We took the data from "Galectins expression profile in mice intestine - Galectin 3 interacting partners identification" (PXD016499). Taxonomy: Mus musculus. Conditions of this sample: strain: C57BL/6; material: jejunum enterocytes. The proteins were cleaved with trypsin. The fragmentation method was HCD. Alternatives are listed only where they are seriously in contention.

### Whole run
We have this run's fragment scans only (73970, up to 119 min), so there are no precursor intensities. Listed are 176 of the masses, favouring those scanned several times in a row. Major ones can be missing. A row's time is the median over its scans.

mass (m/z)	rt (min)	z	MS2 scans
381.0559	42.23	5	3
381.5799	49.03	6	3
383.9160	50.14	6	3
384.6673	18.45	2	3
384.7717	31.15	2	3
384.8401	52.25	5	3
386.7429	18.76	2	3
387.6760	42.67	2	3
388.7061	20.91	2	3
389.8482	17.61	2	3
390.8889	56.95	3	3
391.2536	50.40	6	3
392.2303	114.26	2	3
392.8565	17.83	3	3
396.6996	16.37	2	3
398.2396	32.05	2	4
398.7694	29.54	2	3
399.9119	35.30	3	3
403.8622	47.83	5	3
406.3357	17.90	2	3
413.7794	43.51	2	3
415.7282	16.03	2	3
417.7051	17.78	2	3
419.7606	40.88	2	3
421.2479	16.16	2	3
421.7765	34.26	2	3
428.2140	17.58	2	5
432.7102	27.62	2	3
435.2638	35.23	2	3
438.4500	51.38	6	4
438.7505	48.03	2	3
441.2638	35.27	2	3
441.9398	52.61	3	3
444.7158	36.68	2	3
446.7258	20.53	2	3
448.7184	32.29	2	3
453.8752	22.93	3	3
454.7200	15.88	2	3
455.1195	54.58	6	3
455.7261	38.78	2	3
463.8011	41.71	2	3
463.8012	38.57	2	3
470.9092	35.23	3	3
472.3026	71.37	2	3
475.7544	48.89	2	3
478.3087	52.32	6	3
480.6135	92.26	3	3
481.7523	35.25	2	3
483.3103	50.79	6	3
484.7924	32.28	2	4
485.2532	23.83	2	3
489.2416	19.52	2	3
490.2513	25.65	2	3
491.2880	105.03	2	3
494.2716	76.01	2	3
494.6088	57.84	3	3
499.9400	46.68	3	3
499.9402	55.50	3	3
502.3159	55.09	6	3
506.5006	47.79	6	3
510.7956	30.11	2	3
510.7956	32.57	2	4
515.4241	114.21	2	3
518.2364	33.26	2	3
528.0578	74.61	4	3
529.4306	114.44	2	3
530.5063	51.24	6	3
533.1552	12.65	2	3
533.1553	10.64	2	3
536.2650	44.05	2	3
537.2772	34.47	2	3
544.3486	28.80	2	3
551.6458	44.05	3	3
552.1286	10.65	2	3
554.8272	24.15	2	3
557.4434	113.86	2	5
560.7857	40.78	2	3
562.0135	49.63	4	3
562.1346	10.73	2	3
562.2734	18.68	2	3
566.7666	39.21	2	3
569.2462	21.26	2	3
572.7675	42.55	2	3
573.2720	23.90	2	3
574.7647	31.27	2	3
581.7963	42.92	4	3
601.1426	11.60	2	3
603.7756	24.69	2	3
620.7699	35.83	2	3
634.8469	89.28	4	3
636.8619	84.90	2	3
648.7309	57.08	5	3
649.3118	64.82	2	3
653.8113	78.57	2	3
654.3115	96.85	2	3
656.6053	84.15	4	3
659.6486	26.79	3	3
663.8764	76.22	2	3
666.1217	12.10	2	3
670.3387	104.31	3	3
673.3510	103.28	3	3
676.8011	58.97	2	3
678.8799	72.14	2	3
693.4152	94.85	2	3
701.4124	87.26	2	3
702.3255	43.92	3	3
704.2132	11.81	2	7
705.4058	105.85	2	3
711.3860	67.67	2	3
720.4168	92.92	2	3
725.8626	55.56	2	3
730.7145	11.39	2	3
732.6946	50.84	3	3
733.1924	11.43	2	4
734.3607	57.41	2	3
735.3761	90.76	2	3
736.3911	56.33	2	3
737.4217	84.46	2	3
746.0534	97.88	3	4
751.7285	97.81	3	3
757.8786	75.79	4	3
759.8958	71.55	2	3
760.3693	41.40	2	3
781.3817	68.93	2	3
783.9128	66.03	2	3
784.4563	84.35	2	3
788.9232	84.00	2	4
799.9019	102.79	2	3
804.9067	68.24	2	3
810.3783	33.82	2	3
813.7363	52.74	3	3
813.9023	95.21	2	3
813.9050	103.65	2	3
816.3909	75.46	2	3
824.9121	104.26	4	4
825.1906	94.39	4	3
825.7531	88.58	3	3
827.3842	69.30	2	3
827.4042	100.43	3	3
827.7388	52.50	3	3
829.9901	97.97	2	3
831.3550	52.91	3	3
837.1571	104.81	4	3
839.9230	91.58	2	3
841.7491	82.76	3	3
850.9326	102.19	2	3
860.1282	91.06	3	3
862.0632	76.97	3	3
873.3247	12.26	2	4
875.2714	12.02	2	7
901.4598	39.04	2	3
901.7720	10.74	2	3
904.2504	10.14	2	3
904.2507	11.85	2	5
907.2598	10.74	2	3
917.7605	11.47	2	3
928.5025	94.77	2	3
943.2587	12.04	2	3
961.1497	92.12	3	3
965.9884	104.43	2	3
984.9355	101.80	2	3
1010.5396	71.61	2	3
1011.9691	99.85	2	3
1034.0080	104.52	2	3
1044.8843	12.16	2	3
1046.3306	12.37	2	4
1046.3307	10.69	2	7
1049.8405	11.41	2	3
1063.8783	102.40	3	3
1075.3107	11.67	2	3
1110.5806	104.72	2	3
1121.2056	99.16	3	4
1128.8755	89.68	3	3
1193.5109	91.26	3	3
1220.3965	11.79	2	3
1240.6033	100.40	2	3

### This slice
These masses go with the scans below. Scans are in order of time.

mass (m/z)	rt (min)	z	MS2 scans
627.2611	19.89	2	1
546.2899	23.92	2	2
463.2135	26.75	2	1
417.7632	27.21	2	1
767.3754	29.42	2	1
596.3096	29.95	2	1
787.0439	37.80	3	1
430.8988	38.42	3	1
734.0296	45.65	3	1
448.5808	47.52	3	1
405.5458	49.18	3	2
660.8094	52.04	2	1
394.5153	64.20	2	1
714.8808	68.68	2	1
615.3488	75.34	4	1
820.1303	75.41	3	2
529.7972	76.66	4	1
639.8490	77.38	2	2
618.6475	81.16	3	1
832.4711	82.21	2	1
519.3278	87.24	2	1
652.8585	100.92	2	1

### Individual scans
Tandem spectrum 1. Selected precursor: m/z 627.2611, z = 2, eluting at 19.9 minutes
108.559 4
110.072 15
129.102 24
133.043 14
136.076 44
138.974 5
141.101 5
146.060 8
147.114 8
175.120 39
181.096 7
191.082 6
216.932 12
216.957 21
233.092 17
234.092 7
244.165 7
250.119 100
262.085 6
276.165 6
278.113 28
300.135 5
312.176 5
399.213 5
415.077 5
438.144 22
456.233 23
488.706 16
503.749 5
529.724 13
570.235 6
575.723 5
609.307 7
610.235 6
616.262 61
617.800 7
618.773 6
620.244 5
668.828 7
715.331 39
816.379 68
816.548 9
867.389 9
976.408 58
Marked peaks:
175.120: y1 +R
312.176: y2 +H
399.213: y3 +S
456.233: y4 +G
616.262: y5 +C[Carbamidomethyl]
715.331: y6 +V
816.379: y7 +T
976.408: y8 +C[Carbamidomethyl]
488.706: y8(2+)
570.235: y9(2+) +Y
278.113: b2 +NY
438.144: b3 +C[Carbamidomethyl]
620.244: b5-H2O
250.119: a2
234.092: int C[Carbamidomethyl]T-CO
262.085: int C[Carbamidomethyl]T
110.072: immonium H
133.043: immonium C(cam)
136.076: immonium Y
Peptide candidates:
1. NYC[Carbamidomethyl]TVC[Carbamidomethyl]GSHR, 0.99

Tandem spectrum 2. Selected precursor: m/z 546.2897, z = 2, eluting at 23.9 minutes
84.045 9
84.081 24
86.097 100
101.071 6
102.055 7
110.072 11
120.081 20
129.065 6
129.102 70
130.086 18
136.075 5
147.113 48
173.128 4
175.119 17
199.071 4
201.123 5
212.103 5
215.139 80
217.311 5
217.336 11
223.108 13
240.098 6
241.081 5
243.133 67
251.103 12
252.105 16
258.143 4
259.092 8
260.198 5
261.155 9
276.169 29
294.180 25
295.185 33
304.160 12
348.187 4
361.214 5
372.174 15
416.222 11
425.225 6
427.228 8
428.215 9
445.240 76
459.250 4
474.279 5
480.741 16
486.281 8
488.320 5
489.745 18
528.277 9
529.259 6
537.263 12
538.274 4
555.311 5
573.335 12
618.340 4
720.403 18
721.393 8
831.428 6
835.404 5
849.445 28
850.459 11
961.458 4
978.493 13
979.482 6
Marked peaks:
147.113: y1 +K
261.155: y2 +N
348.187: y3 +S
445.240: y4 +P
573.335: y5 +K
720.403: y6 +F
849.445: y7 +E
425.225: y7(2+)
978.493: y8 +E
489.745: y8(2+)
243.133: b2 +IE
372.174: b3 +E
831.428: b7
129.102: y1-H2O
130.086: y1-NH3
427.228: y4-H2O
428.215: y4-NH3
961.458: y8-NH3
480.741: y8-H2O(2+)
215.139: a2
241.081: int EE-H2O
259.092: int EE
276.169: int FK
84.045: immonium E-H2O
84.081: immonium K-NH3
86.097: immonium L/I
102.055: immonium E
120.081: immonium F
Peptide candidates:
1. IEEFKPSNK, 0.99

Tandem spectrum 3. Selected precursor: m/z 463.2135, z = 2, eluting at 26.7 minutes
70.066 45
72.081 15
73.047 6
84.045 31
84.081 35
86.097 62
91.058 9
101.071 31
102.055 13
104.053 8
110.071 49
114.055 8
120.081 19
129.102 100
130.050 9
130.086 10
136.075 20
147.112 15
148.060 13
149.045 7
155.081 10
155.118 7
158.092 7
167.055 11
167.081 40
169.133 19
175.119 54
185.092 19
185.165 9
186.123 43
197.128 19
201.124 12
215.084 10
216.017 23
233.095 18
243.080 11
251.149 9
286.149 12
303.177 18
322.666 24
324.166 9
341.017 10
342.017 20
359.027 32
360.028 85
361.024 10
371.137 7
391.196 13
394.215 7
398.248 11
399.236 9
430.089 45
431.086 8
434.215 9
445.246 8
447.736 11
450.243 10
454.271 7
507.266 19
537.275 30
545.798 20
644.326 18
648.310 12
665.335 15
Marked peaks:
175.119: y1 +R
303.177: y2 +Q
450.243: y3 +F
537.275: y4 +S
665.335: y5 +Q
158.092: y1-NH3
286.149: y2-NH3
648.310: y5-NH3
324.166: y5-H2O(2+)
243.080: b2-H2O
371.137: b3-H2O
102.055: a1
233.095: a2
84.045: immonium E-H2O
101.071: immonium Q
104.053: immonium M
120.081: immonium F
Peptide candidates:
1. EMQSFQR, 0.99

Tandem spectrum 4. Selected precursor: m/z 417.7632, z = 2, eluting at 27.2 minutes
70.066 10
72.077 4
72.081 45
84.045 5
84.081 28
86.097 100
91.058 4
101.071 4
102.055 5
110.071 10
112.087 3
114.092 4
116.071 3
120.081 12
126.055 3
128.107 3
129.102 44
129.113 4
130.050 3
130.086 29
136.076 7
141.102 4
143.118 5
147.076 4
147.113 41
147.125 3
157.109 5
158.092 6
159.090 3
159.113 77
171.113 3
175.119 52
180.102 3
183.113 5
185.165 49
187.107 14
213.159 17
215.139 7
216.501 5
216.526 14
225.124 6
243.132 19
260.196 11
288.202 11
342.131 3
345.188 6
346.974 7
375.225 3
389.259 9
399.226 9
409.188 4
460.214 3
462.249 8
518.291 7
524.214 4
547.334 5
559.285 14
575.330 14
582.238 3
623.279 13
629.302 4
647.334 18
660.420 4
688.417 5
Marked peaks:
147.113: y1 +K
260.196: y2 +L
462.249: b4
575.330: b5 +L
688.417: b6 +L
129.102: y1-H2O
130.086: y1-NH3
129.113: a1
547.334: a5
660.420: a6
84.081: immonium K-NH3
86.097: immonium L/I
112.087: immonium R-NH3
136.076: immonium Y
Peptide candidates:
1. RYAALLK, 0.60

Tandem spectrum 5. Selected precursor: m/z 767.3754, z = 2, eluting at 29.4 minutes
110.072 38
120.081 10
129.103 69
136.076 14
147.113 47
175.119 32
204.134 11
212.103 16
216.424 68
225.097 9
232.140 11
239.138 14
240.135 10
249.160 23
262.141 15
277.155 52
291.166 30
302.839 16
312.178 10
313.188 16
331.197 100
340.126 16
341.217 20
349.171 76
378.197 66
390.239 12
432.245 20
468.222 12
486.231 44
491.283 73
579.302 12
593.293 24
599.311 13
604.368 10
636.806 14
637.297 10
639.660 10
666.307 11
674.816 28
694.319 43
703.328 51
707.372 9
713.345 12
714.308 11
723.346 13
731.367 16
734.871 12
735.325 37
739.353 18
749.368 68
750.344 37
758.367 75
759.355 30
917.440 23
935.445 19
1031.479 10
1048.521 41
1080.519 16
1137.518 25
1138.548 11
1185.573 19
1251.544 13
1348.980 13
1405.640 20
Marked peaks:
147.113: y1 +K
262.141: y2 +D
349.171: y3 +S
486.231: y4 +H
599.311: y5 +L
713.345: y6 +N
917.440: y8 +GF
1080.519: y9 +Y
1137.518: y10 +G
674.816: y12(2+) +PN
1405.640: y13 +G
703.328: y13(2+)
935.445: b9
468.222: b9(2+)
1048.521: b10 +L
1185.573: b11 +H
593.293: b11(2+)
636.806: b12(2+) +S
694.319: b13(2+) +D
129.103: y1-H2O
666.307: y12-NH3(2+)
1031.479: b10-NH3
758.367: precursor-H2O(2+)
212.103: int PN
225.097: int HS
340.126: int HSD
110.072: immonium H
120.081: immonium F
136.076: immonium Y
Peptide candidates:
1. KGPNGYGFNLHSDK, 0.99

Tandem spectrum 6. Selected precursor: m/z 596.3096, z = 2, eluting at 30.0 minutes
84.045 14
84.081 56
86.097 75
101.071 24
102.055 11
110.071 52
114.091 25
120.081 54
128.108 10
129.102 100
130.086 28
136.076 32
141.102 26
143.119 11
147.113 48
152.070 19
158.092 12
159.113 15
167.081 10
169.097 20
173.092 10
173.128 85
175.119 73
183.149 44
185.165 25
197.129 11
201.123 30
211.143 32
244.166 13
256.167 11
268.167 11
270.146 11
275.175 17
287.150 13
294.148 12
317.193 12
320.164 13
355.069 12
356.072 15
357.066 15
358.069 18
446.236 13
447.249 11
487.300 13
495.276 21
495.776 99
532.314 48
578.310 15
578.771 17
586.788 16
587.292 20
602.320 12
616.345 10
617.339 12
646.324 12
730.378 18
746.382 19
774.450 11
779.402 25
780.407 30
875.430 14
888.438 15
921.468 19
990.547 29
Marked peaks:
175.119: y1 +R
317.193: y3 +AA
446.236: y4 +E
888.438: y8
617.339: b5
746.382: b6 +E
875.430: b7 +E
158.092: y1-NH3
287.150: b2-NH3
84.045: immonium E-H2O
86.097: immonium L/I
102.055: immonium E
120.081: immonium F
Peptide candidates:
1. FRELAEEAAR, 0.99

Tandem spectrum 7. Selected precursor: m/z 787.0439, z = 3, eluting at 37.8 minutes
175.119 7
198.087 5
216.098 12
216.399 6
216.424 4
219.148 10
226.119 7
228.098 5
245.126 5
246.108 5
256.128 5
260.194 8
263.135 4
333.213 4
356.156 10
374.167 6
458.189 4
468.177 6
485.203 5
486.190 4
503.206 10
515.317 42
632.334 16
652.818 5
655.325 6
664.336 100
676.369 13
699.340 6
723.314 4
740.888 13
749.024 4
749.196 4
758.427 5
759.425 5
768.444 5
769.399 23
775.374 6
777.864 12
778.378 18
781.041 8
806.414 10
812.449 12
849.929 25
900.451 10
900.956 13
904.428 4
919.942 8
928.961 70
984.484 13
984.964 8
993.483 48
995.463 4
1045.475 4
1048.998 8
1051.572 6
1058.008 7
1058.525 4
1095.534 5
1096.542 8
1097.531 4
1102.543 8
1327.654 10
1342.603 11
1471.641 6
Marked peaks:
260.194: y2 +LK
515.317: y5 +PGT
812.449: y8 +PAE
1051.572: y11 +PAA
676.369: y14(2+) +GSR
740.888: y15(2+) +E
806.414: y16(2+) +M
849.929: y17(2+) +S
900.451: y18(2+) +T
928.961: y19(2+) +G
993.483: y20(2+) +E
246.108: b3 +TGS
374.167: b4 +Q
503.206: b5 +E
919.942: y19-H2O(2+)
984.484: y20-H2O(2+)
984.964: y20-NH3(2+)
1048.998: y21-NH3(2+)
228.098: b3-H2O
356.156: b4-H2O
485.203: b5-H2O
781.041: precursor-H2O(3+)
198.087: int SQ-H2O
216.098: int SQ
256.128: int PGT
900.956: y18(2+) isotope
Peptide candidates:
1. TGSQEGTSMEGSRPAAPAEPGTLK, 0.99

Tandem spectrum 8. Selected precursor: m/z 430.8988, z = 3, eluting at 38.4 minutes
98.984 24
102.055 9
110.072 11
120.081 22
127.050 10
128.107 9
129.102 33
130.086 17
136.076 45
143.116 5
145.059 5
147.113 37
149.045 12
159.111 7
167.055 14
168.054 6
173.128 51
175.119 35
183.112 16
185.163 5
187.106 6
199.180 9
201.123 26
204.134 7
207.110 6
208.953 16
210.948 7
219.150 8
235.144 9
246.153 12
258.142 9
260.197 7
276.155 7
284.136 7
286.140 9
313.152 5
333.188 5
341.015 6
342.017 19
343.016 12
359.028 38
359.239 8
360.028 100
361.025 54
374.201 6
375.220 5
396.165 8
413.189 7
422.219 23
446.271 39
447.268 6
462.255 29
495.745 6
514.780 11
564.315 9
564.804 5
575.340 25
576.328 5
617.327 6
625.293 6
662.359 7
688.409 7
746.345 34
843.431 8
Marked peaks:
175.119: y1 +R
246.153: y2 +A
359.239: y3 +L
446.271: y4 +S
514.780: y9(2+)
564.315: y10(2+) +V
746.345: b6
235.144: a2
136.076: immonium Y
Peptide candidates:
1. YVRPDDVSLAR, 0.99

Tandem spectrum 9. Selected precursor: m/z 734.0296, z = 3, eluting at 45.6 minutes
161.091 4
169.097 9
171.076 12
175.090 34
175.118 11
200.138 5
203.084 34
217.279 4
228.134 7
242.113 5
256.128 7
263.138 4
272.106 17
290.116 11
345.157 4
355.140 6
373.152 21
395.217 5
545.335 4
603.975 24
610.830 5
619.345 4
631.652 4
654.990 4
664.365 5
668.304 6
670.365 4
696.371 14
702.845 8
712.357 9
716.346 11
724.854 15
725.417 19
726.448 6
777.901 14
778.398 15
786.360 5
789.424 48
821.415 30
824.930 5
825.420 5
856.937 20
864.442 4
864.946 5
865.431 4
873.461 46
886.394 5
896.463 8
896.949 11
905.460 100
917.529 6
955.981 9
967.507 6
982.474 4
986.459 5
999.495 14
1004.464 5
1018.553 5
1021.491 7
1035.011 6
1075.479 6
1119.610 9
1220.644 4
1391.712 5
Marked peaks:
175.118: y1 +R
545.335: y5
789.424: y7 +PM[Oxidation]
395.217: y7(2+)
917.529: y8 +K
1018.553: y9 +T
1119.610: y10 +T
1220.644: y11 +T
610.830: y11(2+)
1391.712: y13 +GN
696.371: y13(2+)
777.901: y14(2+) +Y
821.415: y15(2+) +S
856.937: y16(2+) +A
905.460: y17(2+) +P
955.981: y18(2+) +T
999.495: y19(2+) +S
1035.011: y20(2+) +A
203.084: b2 +MA
290.116: b3 +S
664.365: y13-CH4SO(2+)
824.930: y16-CH4SO(2+)
873.461: y17-CH4SO(2+)
896.463: y17-H2O(2+)
896.949: y17-NH3(2+)
272.106: b3-H2O
373.152: b4-H2O
1004.464: b20-H2O(2+)
175.090: a2
169.097: int PA
256.128: int PAS
778.398: y14(2+) isotope
Peptide candidates:
1. MASTPASYGNTTTKPM[Oxidation]GLLSR, 0.99

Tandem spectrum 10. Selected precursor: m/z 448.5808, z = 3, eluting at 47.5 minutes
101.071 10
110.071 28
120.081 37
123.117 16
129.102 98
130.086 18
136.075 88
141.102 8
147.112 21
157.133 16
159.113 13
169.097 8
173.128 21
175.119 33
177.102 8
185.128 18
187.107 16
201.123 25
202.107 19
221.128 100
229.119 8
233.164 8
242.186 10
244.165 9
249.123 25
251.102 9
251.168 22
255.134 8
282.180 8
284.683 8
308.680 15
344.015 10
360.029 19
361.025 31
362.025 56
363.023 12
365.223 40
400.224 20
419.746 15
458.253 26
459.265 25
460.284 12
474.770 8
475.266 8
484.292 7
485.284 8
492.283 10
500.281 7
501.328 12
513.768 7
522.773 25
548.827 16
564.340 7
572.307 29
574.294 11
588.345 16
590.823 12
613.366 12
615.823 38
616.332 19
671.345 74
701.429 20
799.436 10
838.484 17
Marked peaks: no ion series assigned
Peptide candidates: no peptide assigned

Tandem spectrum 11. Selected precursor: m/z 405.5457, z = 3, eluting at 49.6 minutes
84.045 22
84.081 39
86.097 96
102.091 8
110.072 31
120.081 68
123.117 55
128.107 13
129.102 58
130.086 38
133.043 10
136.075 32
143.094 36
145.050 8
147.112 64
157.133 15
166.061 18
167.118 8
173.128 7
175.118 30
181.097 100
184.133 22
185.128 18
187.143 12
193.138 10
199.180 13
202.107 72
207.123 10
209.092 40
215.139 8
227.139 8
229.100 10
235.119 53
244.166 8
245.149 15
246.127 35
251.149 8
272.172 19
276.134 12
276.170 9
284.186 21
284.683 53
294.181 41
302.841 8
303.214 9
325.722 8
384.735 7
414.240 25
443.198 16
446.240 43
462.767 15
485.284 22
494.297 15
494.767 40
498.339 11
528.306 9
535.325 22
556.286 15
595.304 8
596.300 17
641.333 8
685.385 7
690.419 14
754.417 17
Marked peaks:
147.112: y1 +K
294.181: y2 +F
494.297: y4 +SI
641.333: y5 +M[Oxidation]
754.417: y6 +L
446.240: y7(2+) +H
494.767: y8(2+) +P
129.102: y1-H2O
130.086: y1-NH3
276.170: y2-H2O
690.419: y6-CH4SO
414.240: y7-CH4SO(2+)
462.767: y8-CH4SO(2+)
209.092: b2-H2O
443.198: b4-H2O
556.286: b5-H2O
84.045: immonium E-H2O
84.081: immonium K-NH3
86.097: immonium L/I
110.072: immonium H
120.081: immonium F
Peptide candidates:
1. EPPHLM[Oxidation]SIFK, 0.99

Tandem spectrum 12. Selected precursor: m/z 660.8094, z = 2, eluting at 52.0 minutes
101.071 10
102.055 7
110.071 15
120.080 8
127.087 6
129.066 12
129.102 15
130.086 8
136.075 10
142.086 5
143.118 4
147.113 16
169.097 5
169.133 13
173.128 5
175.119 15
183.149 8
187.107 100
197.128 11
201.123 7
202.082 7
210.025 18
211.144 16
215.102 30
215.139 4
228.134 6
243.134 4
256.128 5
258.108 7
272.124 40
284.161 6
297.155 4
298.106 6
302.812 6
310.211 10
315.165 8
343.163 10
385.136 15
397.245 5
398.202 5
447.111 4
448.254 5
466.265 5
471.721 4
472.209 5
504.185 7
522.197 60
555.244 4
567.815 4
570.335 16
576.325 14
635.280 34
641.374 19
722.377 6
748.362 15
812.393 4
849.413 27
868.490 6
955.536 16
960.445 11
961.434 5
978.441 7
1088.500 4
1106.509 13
Marked peaks:
147.113: y1 +K
298.106: y2 +C[Trioxidation]
385.136: y3 +S
522.197: y4 +H
635.280: y5 +L
748.362: y6 +L
849.413: y7 +T
1106.509: y10 +GAE
215.102: b2 +DV
272.124: b3 +G
343.163: b4 +A
129.102: y1-H2O
130.086: y1-NH3
504.185: y4-H2O
960.445: y8-H2O
961.434: y8-NH3
1088.500: y10-H2O
555.244: b6-H2O
187.107: a2
315.165: a4
101.071: int GA-CO
129.066: int GA
197.128: int TL-H2O
215.139: int TL
228.134: int VGA
258.108: int GAE
102.055: immonium E
110.071: immonium H
Peptide candidates:
1. DVGAETLLHSC[Trioxidation]K, 0.90

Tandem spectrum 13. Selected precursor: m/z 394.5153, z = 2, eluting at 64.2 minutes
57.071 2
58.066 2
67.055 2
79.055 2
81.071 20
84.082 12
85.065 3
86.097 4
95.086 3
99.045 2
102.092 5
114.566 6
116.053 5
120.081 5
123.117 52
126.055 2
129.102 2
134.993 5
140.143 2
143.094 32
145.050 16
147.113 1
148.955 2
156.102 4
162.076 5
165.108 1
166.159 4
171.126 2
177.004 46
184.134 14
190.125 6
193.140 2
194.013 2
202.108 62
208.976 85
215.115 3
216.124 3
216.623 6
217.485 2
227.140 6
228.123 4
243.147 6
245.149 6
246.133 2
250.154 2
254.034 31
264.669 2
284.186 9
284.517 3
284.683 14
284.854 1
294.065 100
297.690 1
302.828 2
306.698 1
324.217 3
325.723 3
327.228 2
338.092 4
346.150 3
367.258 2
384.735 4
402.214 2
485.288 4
Marked peaks: no ion series assigned
Peptide candidates: not identified

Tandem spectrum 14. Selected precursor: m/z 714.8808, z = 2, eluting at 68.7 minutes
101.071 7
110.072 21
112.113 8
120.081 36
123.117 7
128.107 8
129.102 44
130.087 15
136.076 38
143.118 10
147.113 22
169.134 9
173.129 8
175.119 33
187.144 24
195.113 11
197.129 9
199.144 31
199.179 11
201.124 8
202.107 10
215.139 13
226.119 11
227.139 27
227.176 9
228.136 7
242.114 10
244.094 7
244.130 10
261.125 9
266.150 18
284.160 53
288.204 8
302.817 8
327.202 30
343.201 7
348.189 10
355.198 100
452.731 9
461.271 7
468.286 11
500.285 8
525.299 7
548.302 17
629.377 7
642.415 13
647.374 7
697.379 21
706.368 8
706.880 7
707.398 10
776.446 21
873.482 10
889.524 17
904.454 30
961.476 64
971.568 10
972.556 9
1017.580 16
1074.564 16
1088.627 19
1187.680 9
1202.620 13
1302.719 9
Marked peaks:
147.113: y1 +K
348.189: y3 +NS
461.271: y4 +L
548.302: y5 +S
647.374: y6 +V
904.454: y8 +PC[Carbamidomethyl]
452.731: y8(2+)
961.476: y9 +G
1074.564: y10 +I
1202.620: y12 +GA
227.139: b2 +[Delta:H(2)C(2)]-IS
284.160: b3 +G
355.198: b4 +A
468.286: b5 +I
525.299: b6 +G
129.102: y1-H2O
130.087: y1-NH3
266.150: b3-H2O
112.113: a1
199.144: a2
327.202: a4
706.368: precursor-NH3(2+)
173.129: int SL-CO
201.124: int SL
228.136: int LN
Peptide candidates:
1. [Delta:H(2)C(2)]-ISGAIGPC[Carbamidomethyl]VSLNSK, 0.85

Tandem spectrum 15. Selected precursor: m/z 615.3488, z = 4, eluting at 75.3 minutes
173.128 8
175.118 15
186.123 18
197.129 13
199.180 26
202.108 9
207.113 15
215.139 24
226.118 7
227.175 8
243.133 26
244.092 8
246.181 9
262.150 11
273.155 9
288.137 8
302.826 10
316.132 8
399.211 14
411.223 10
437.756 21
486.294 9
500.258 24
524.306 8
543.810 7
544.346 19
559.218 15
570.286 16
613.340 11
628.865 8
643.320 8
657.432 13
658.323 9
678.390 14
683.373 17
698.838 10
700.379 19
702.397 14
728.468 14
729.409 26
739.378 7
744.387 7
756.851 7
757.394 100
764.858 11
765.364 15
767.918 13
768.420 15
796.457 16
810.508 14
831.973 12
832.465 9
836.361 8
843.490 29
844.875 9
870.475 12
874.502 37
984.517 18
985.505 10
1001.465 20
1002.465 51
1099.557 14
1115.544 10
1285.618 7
Marked peaks:
246.181: y2 +VK
544.346: y5 +VQA
657.432: y6 +I
728.468: y7 +A
843.490: y8 +D
486.294: y9(2+) +K
543.810: y10(2+) +D
628.865: y12(2+) +GI
702.397: y13(2+) +F
767.918: y14(2+) +M
831.973: y15(2+) +K
729.409: y20(3+)
273.155: b3 +SGK
570.286: b6 +PAE
683.373: b7 +L
796.457: b8 +L
411.223: int PAEL
524.306: int PAELL
768.420: y14(2+) isotope
Peptide candidates:
1. SGKPAELLKMFGIDKDAIVQAVK, 0.99

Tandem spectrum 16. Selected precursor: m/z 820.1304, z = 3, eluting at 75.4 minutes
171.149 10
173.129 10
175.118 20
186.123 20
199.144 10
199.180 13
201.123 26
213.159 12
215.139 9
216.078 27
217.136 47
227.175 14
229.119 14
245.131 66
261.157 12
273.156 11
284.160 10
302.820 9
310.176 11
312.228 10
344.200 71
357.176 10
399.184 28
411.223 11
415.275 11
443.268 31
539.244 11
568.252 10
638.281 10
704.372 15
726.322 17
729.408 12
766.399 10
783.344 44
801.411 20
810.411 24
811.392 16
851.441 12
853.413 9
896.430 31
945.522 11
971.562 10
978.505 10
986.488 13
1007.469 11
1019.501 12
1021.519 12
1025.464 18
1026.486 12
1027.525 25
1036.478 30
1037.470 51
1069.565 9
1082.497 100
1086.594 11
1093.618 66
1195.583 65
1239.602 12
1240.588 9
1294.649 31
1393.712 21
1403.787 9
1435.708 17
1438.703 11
Marked peaks:
1086.594: y10
1403.787: y13 +FGI
1093.618: y20(2+)
273.156: b3 +SGK
Peptide candidates:
1. SGKPAELLKMFGIDKDAIVQAVK, 0.60

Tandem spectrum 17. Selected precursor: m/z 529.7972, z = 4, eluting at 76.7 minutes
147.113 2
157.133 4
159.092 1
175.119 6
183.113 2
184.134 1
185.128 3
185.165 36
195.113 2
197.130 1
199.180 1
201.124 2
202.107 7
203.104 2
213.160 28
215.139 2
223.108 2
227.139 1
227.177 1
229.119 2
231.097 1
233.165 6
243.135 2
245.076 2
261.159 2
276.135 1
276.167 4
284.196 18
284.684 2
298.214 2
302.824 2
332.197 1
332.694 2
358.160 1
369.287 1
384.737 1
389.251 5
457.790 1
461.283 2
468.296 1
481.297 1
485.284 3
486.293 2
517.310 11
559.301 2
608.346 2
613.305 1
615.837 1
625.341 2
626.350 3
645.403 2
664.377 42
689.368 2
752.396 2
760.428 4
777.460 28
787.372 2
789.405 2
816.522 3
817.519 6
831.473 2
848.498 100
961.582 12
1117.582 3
Marked peaks:
175.119: y1 +R
461.283: y4 +GTK
645.403: y6 +AI
760.428: y7 +D
1117.582: y10 +DEL
559.301: y10(2+)
615.837: y11(2+) +I
689.368: y12(2+) +F
626.350: b6
Peptide candidates:
1. EKAPSIIFIDELDAIGTKR, 0.90

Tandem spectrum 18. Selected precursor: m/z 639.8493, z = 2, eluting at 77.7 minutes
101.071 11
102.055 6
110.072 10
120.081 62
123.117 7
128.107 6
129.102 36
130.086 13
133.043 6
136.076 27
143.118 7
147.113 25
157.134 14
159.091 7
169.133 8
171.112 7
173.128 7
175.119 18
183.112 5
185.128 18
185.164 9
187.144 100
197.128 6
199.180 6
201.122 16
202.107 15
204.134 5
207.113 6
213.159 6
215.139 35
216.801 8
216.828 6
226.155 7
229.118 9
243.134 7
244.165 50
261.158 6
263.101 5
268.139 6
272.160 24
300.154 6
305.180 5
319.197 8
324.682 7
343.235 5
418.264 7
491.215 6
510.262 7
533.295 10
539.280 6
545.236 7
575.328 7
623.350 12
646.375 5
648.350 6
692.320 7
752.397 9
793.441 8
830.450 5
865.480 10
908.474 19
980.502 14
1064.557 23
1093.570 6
Marked peaks:
147.113: y1 +K
319.197: y3 +AT
418.264: y4 +V
533.295: y5 +D
646.375: y6 +I
793.441: y7 +F
908.474: y8 +D
1064.557: y10 +GV
215.139: b2 +TL
272.160: b3 +G
129.102: y1-H2O
130.086: y1-NH3
197.128: b2-H2O
187.144: a2
244.165: a3
143.118: int LG-CO
171.112: int LG
201.122: int ID-CO
229.118: int ID
261.158: int FI
263.101: int DF
491.215: int DFID
120.081: immonium F
Peptide candidates:
1. TLGVDFIDVATK, 0.99

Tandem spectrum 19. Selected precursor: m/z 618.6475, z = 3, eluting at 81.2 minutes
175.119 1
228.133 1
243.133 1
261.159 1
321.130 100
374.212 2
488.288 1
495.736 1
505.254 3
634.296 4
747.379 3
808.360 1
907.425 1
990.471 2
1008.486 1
Marked peaks:
175.119: y1 +R
374.212: y4 +GAA
505.254: y5 +M
634.296: y6 +E
747.379: y7 +L
808.360: b7
907.425: b8 +V
1008.486: b9 +T
990.471: b9-H2O
495.736: b9-H2O(2+)
243.133: a2
Peptide candidates:
1. [Acetyl]-LDTHPAMVTVLEMGAAR, 0.75

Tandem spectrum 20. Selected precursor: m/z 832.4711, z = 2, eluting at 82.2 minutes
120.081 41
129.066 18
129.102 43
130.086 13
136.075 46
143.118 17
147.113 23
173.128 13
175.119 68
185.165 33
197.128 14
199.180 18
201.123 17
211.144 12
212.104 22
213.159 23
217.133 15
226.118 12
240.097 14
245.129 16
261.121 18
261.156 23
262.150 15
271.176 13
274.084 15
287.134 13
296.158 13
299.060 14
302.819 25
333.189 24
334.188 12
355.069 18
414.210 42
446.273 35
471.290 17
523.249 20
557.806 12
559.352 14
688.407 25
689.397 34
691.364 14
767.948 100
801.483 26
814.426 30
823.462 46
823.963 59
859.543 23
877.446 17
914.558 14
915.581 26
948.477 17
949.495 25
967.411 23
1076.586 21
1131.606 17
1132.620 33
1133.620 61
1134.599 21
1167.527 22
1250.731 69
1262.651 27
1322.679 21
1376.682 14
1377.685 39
Marked peaks:
175.119: y1 +R
859.543: y7
1250.731: y10 +PFF
767.948: y12(2+) +QR
414.210: b3 +EQR
557.806: b9(2+)
271.176: y2-NH3
240.097: b2-H2O
823.462: precursor-H2O(2+)
823.963: precursor-NH3(2+)
120.081: immonium F
136.075: immonium Y
Peptide candidates:
1. EQRPFFPVLYVIR, 0.90

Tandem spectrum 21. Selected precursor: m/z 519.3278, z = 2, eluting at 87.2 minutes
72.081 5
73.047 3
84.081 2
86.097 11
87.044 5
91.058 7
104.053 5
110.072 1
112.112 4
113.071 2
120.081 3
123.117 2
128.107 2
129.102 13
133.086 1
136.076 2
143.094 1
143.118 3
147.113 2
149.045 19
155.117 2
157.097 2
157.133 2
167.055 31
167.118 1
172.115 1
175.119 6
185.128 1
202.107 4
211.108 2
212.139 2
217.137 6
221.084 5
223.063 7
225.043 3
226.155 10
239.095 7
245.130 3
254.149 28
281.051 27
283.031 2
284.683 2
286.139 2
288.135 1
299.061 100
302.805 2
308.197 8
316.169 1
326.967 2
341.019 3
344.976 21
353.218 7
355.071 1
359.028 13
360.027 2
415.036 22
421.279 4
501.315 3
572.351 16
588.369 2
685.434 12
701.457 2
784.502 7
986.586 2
Marked peaks:
175.119: y1 +R
501.315: y4 +NVI
572.351: y5 +A
685.434: y6 +L
784.502: y7 +V
254.149: b2 +[Delta:H(2)C(2)]-LN
353.218: b3 +V
112.112: a1
226.155: a2
72.081: immonium V
86.097: immonium L/I
Peptide candidates:
1. [Delta:H(2)C(2)]-LNVLANVIR, 0.85

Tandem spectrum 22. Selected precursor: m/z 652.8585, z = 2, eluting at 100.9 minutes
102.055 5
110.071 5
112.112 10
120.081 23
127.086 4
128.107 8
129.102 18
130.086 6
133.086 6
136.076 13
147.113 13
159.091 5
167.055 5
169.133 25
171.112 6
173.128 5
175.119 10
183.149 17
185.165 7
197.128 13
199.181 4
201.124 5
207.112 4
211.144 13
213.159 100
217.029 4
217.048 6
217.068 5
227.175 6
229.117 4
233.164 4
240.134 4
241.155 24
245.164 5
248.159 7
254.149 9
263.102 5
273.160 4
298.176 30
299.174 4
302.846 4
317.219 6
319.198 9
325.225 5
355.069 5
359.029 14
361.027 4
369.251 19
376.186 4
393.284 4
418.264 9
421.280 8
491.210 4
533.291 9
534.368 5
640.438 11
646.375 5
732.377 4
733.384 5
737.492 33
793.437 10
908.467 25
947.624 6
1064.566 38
Compared with scan 18, the neutral mass is about 26.02 Da heavier. The peaks in common include that scan's y1, y3, y4, y5, y6, y7, y8 and y10. Shifted by that mass: scan 18's b2 to 241.155, b3 to 298.176.
Marked peaks:
147.113: y1 +K
248.159: y2 +T
319.198: y3 +A
418.264: y4 +V
533.291: y5 +D
646.375: y6 +I
793.437: y7 +F
908.467: y8 +D
1064.566: y10 +GV
241.155: b2 +[Delta:H(2)C(2)]-TL
298.176: b3 +G
129.102: y1-H2O
130.086: y1-NH3
213.159: a2
171.112: int LG
201.124: int ID-CO
229.117: int ID
263.102: int DF
376.186: int DFI
491.210: int DFID
120.081: immonium F
Peptide candidates:
1. [Delta:H(2)C(2)]-TLGVDFIDVATK, 0.65

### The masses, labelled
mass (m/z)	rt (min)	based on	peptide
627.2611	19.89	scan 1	NYC[Carbamidomethyl]TVC[Carbamidomethyl]GSHR
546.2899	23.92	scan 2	IEEFKPSNK
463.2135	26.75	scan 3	EMQSFQR
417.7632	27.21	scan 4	RYAALLK (uncertain)
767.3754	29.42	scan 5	KGPNGYGFNLHSDK
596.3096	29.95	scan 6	FRELAEEAAR
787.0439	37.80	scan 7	TGSQEGTSMEGSRPAAPAEPGTLK
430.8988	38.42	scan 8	YVRPDDVSLAR
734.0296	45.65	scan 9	MASTPASYGNTTTKPM[Oxidation]GLLSR
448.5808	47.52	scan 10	unknown
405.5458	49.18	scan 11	EPPHLM[Oxidation]SIFK
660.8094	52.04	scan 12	DVGAETLLHSC[Trioxidation]K
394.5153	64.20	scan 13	unknown
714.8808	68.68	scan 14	[Delta:H(2)C(2)]-ISGAIGPC[Carbamidomethyl]VSLNSK
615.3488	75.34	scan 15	SGKPAELLKMFGIDKDAIVQAVK
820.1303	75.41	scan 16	SGKPAELLKMFGIDKDAIVQAVK (uncertain)
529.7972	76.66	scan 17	EKAPSIIFIDELDAIGTKR
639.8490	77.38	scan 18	TLGVDFIDVATK
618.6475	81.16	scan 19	[Acetyl]-LDTHPAMVTVLEMGAAR (uncertain)
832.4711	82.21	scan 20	EQRPFFPVLYVIR
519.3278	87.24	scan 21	[Delta:H(2)C(2)]-LNVLANVIR
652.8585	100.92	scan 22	[Delta:H(2)C(2)]-TLGVDFIDVATK (uncertain)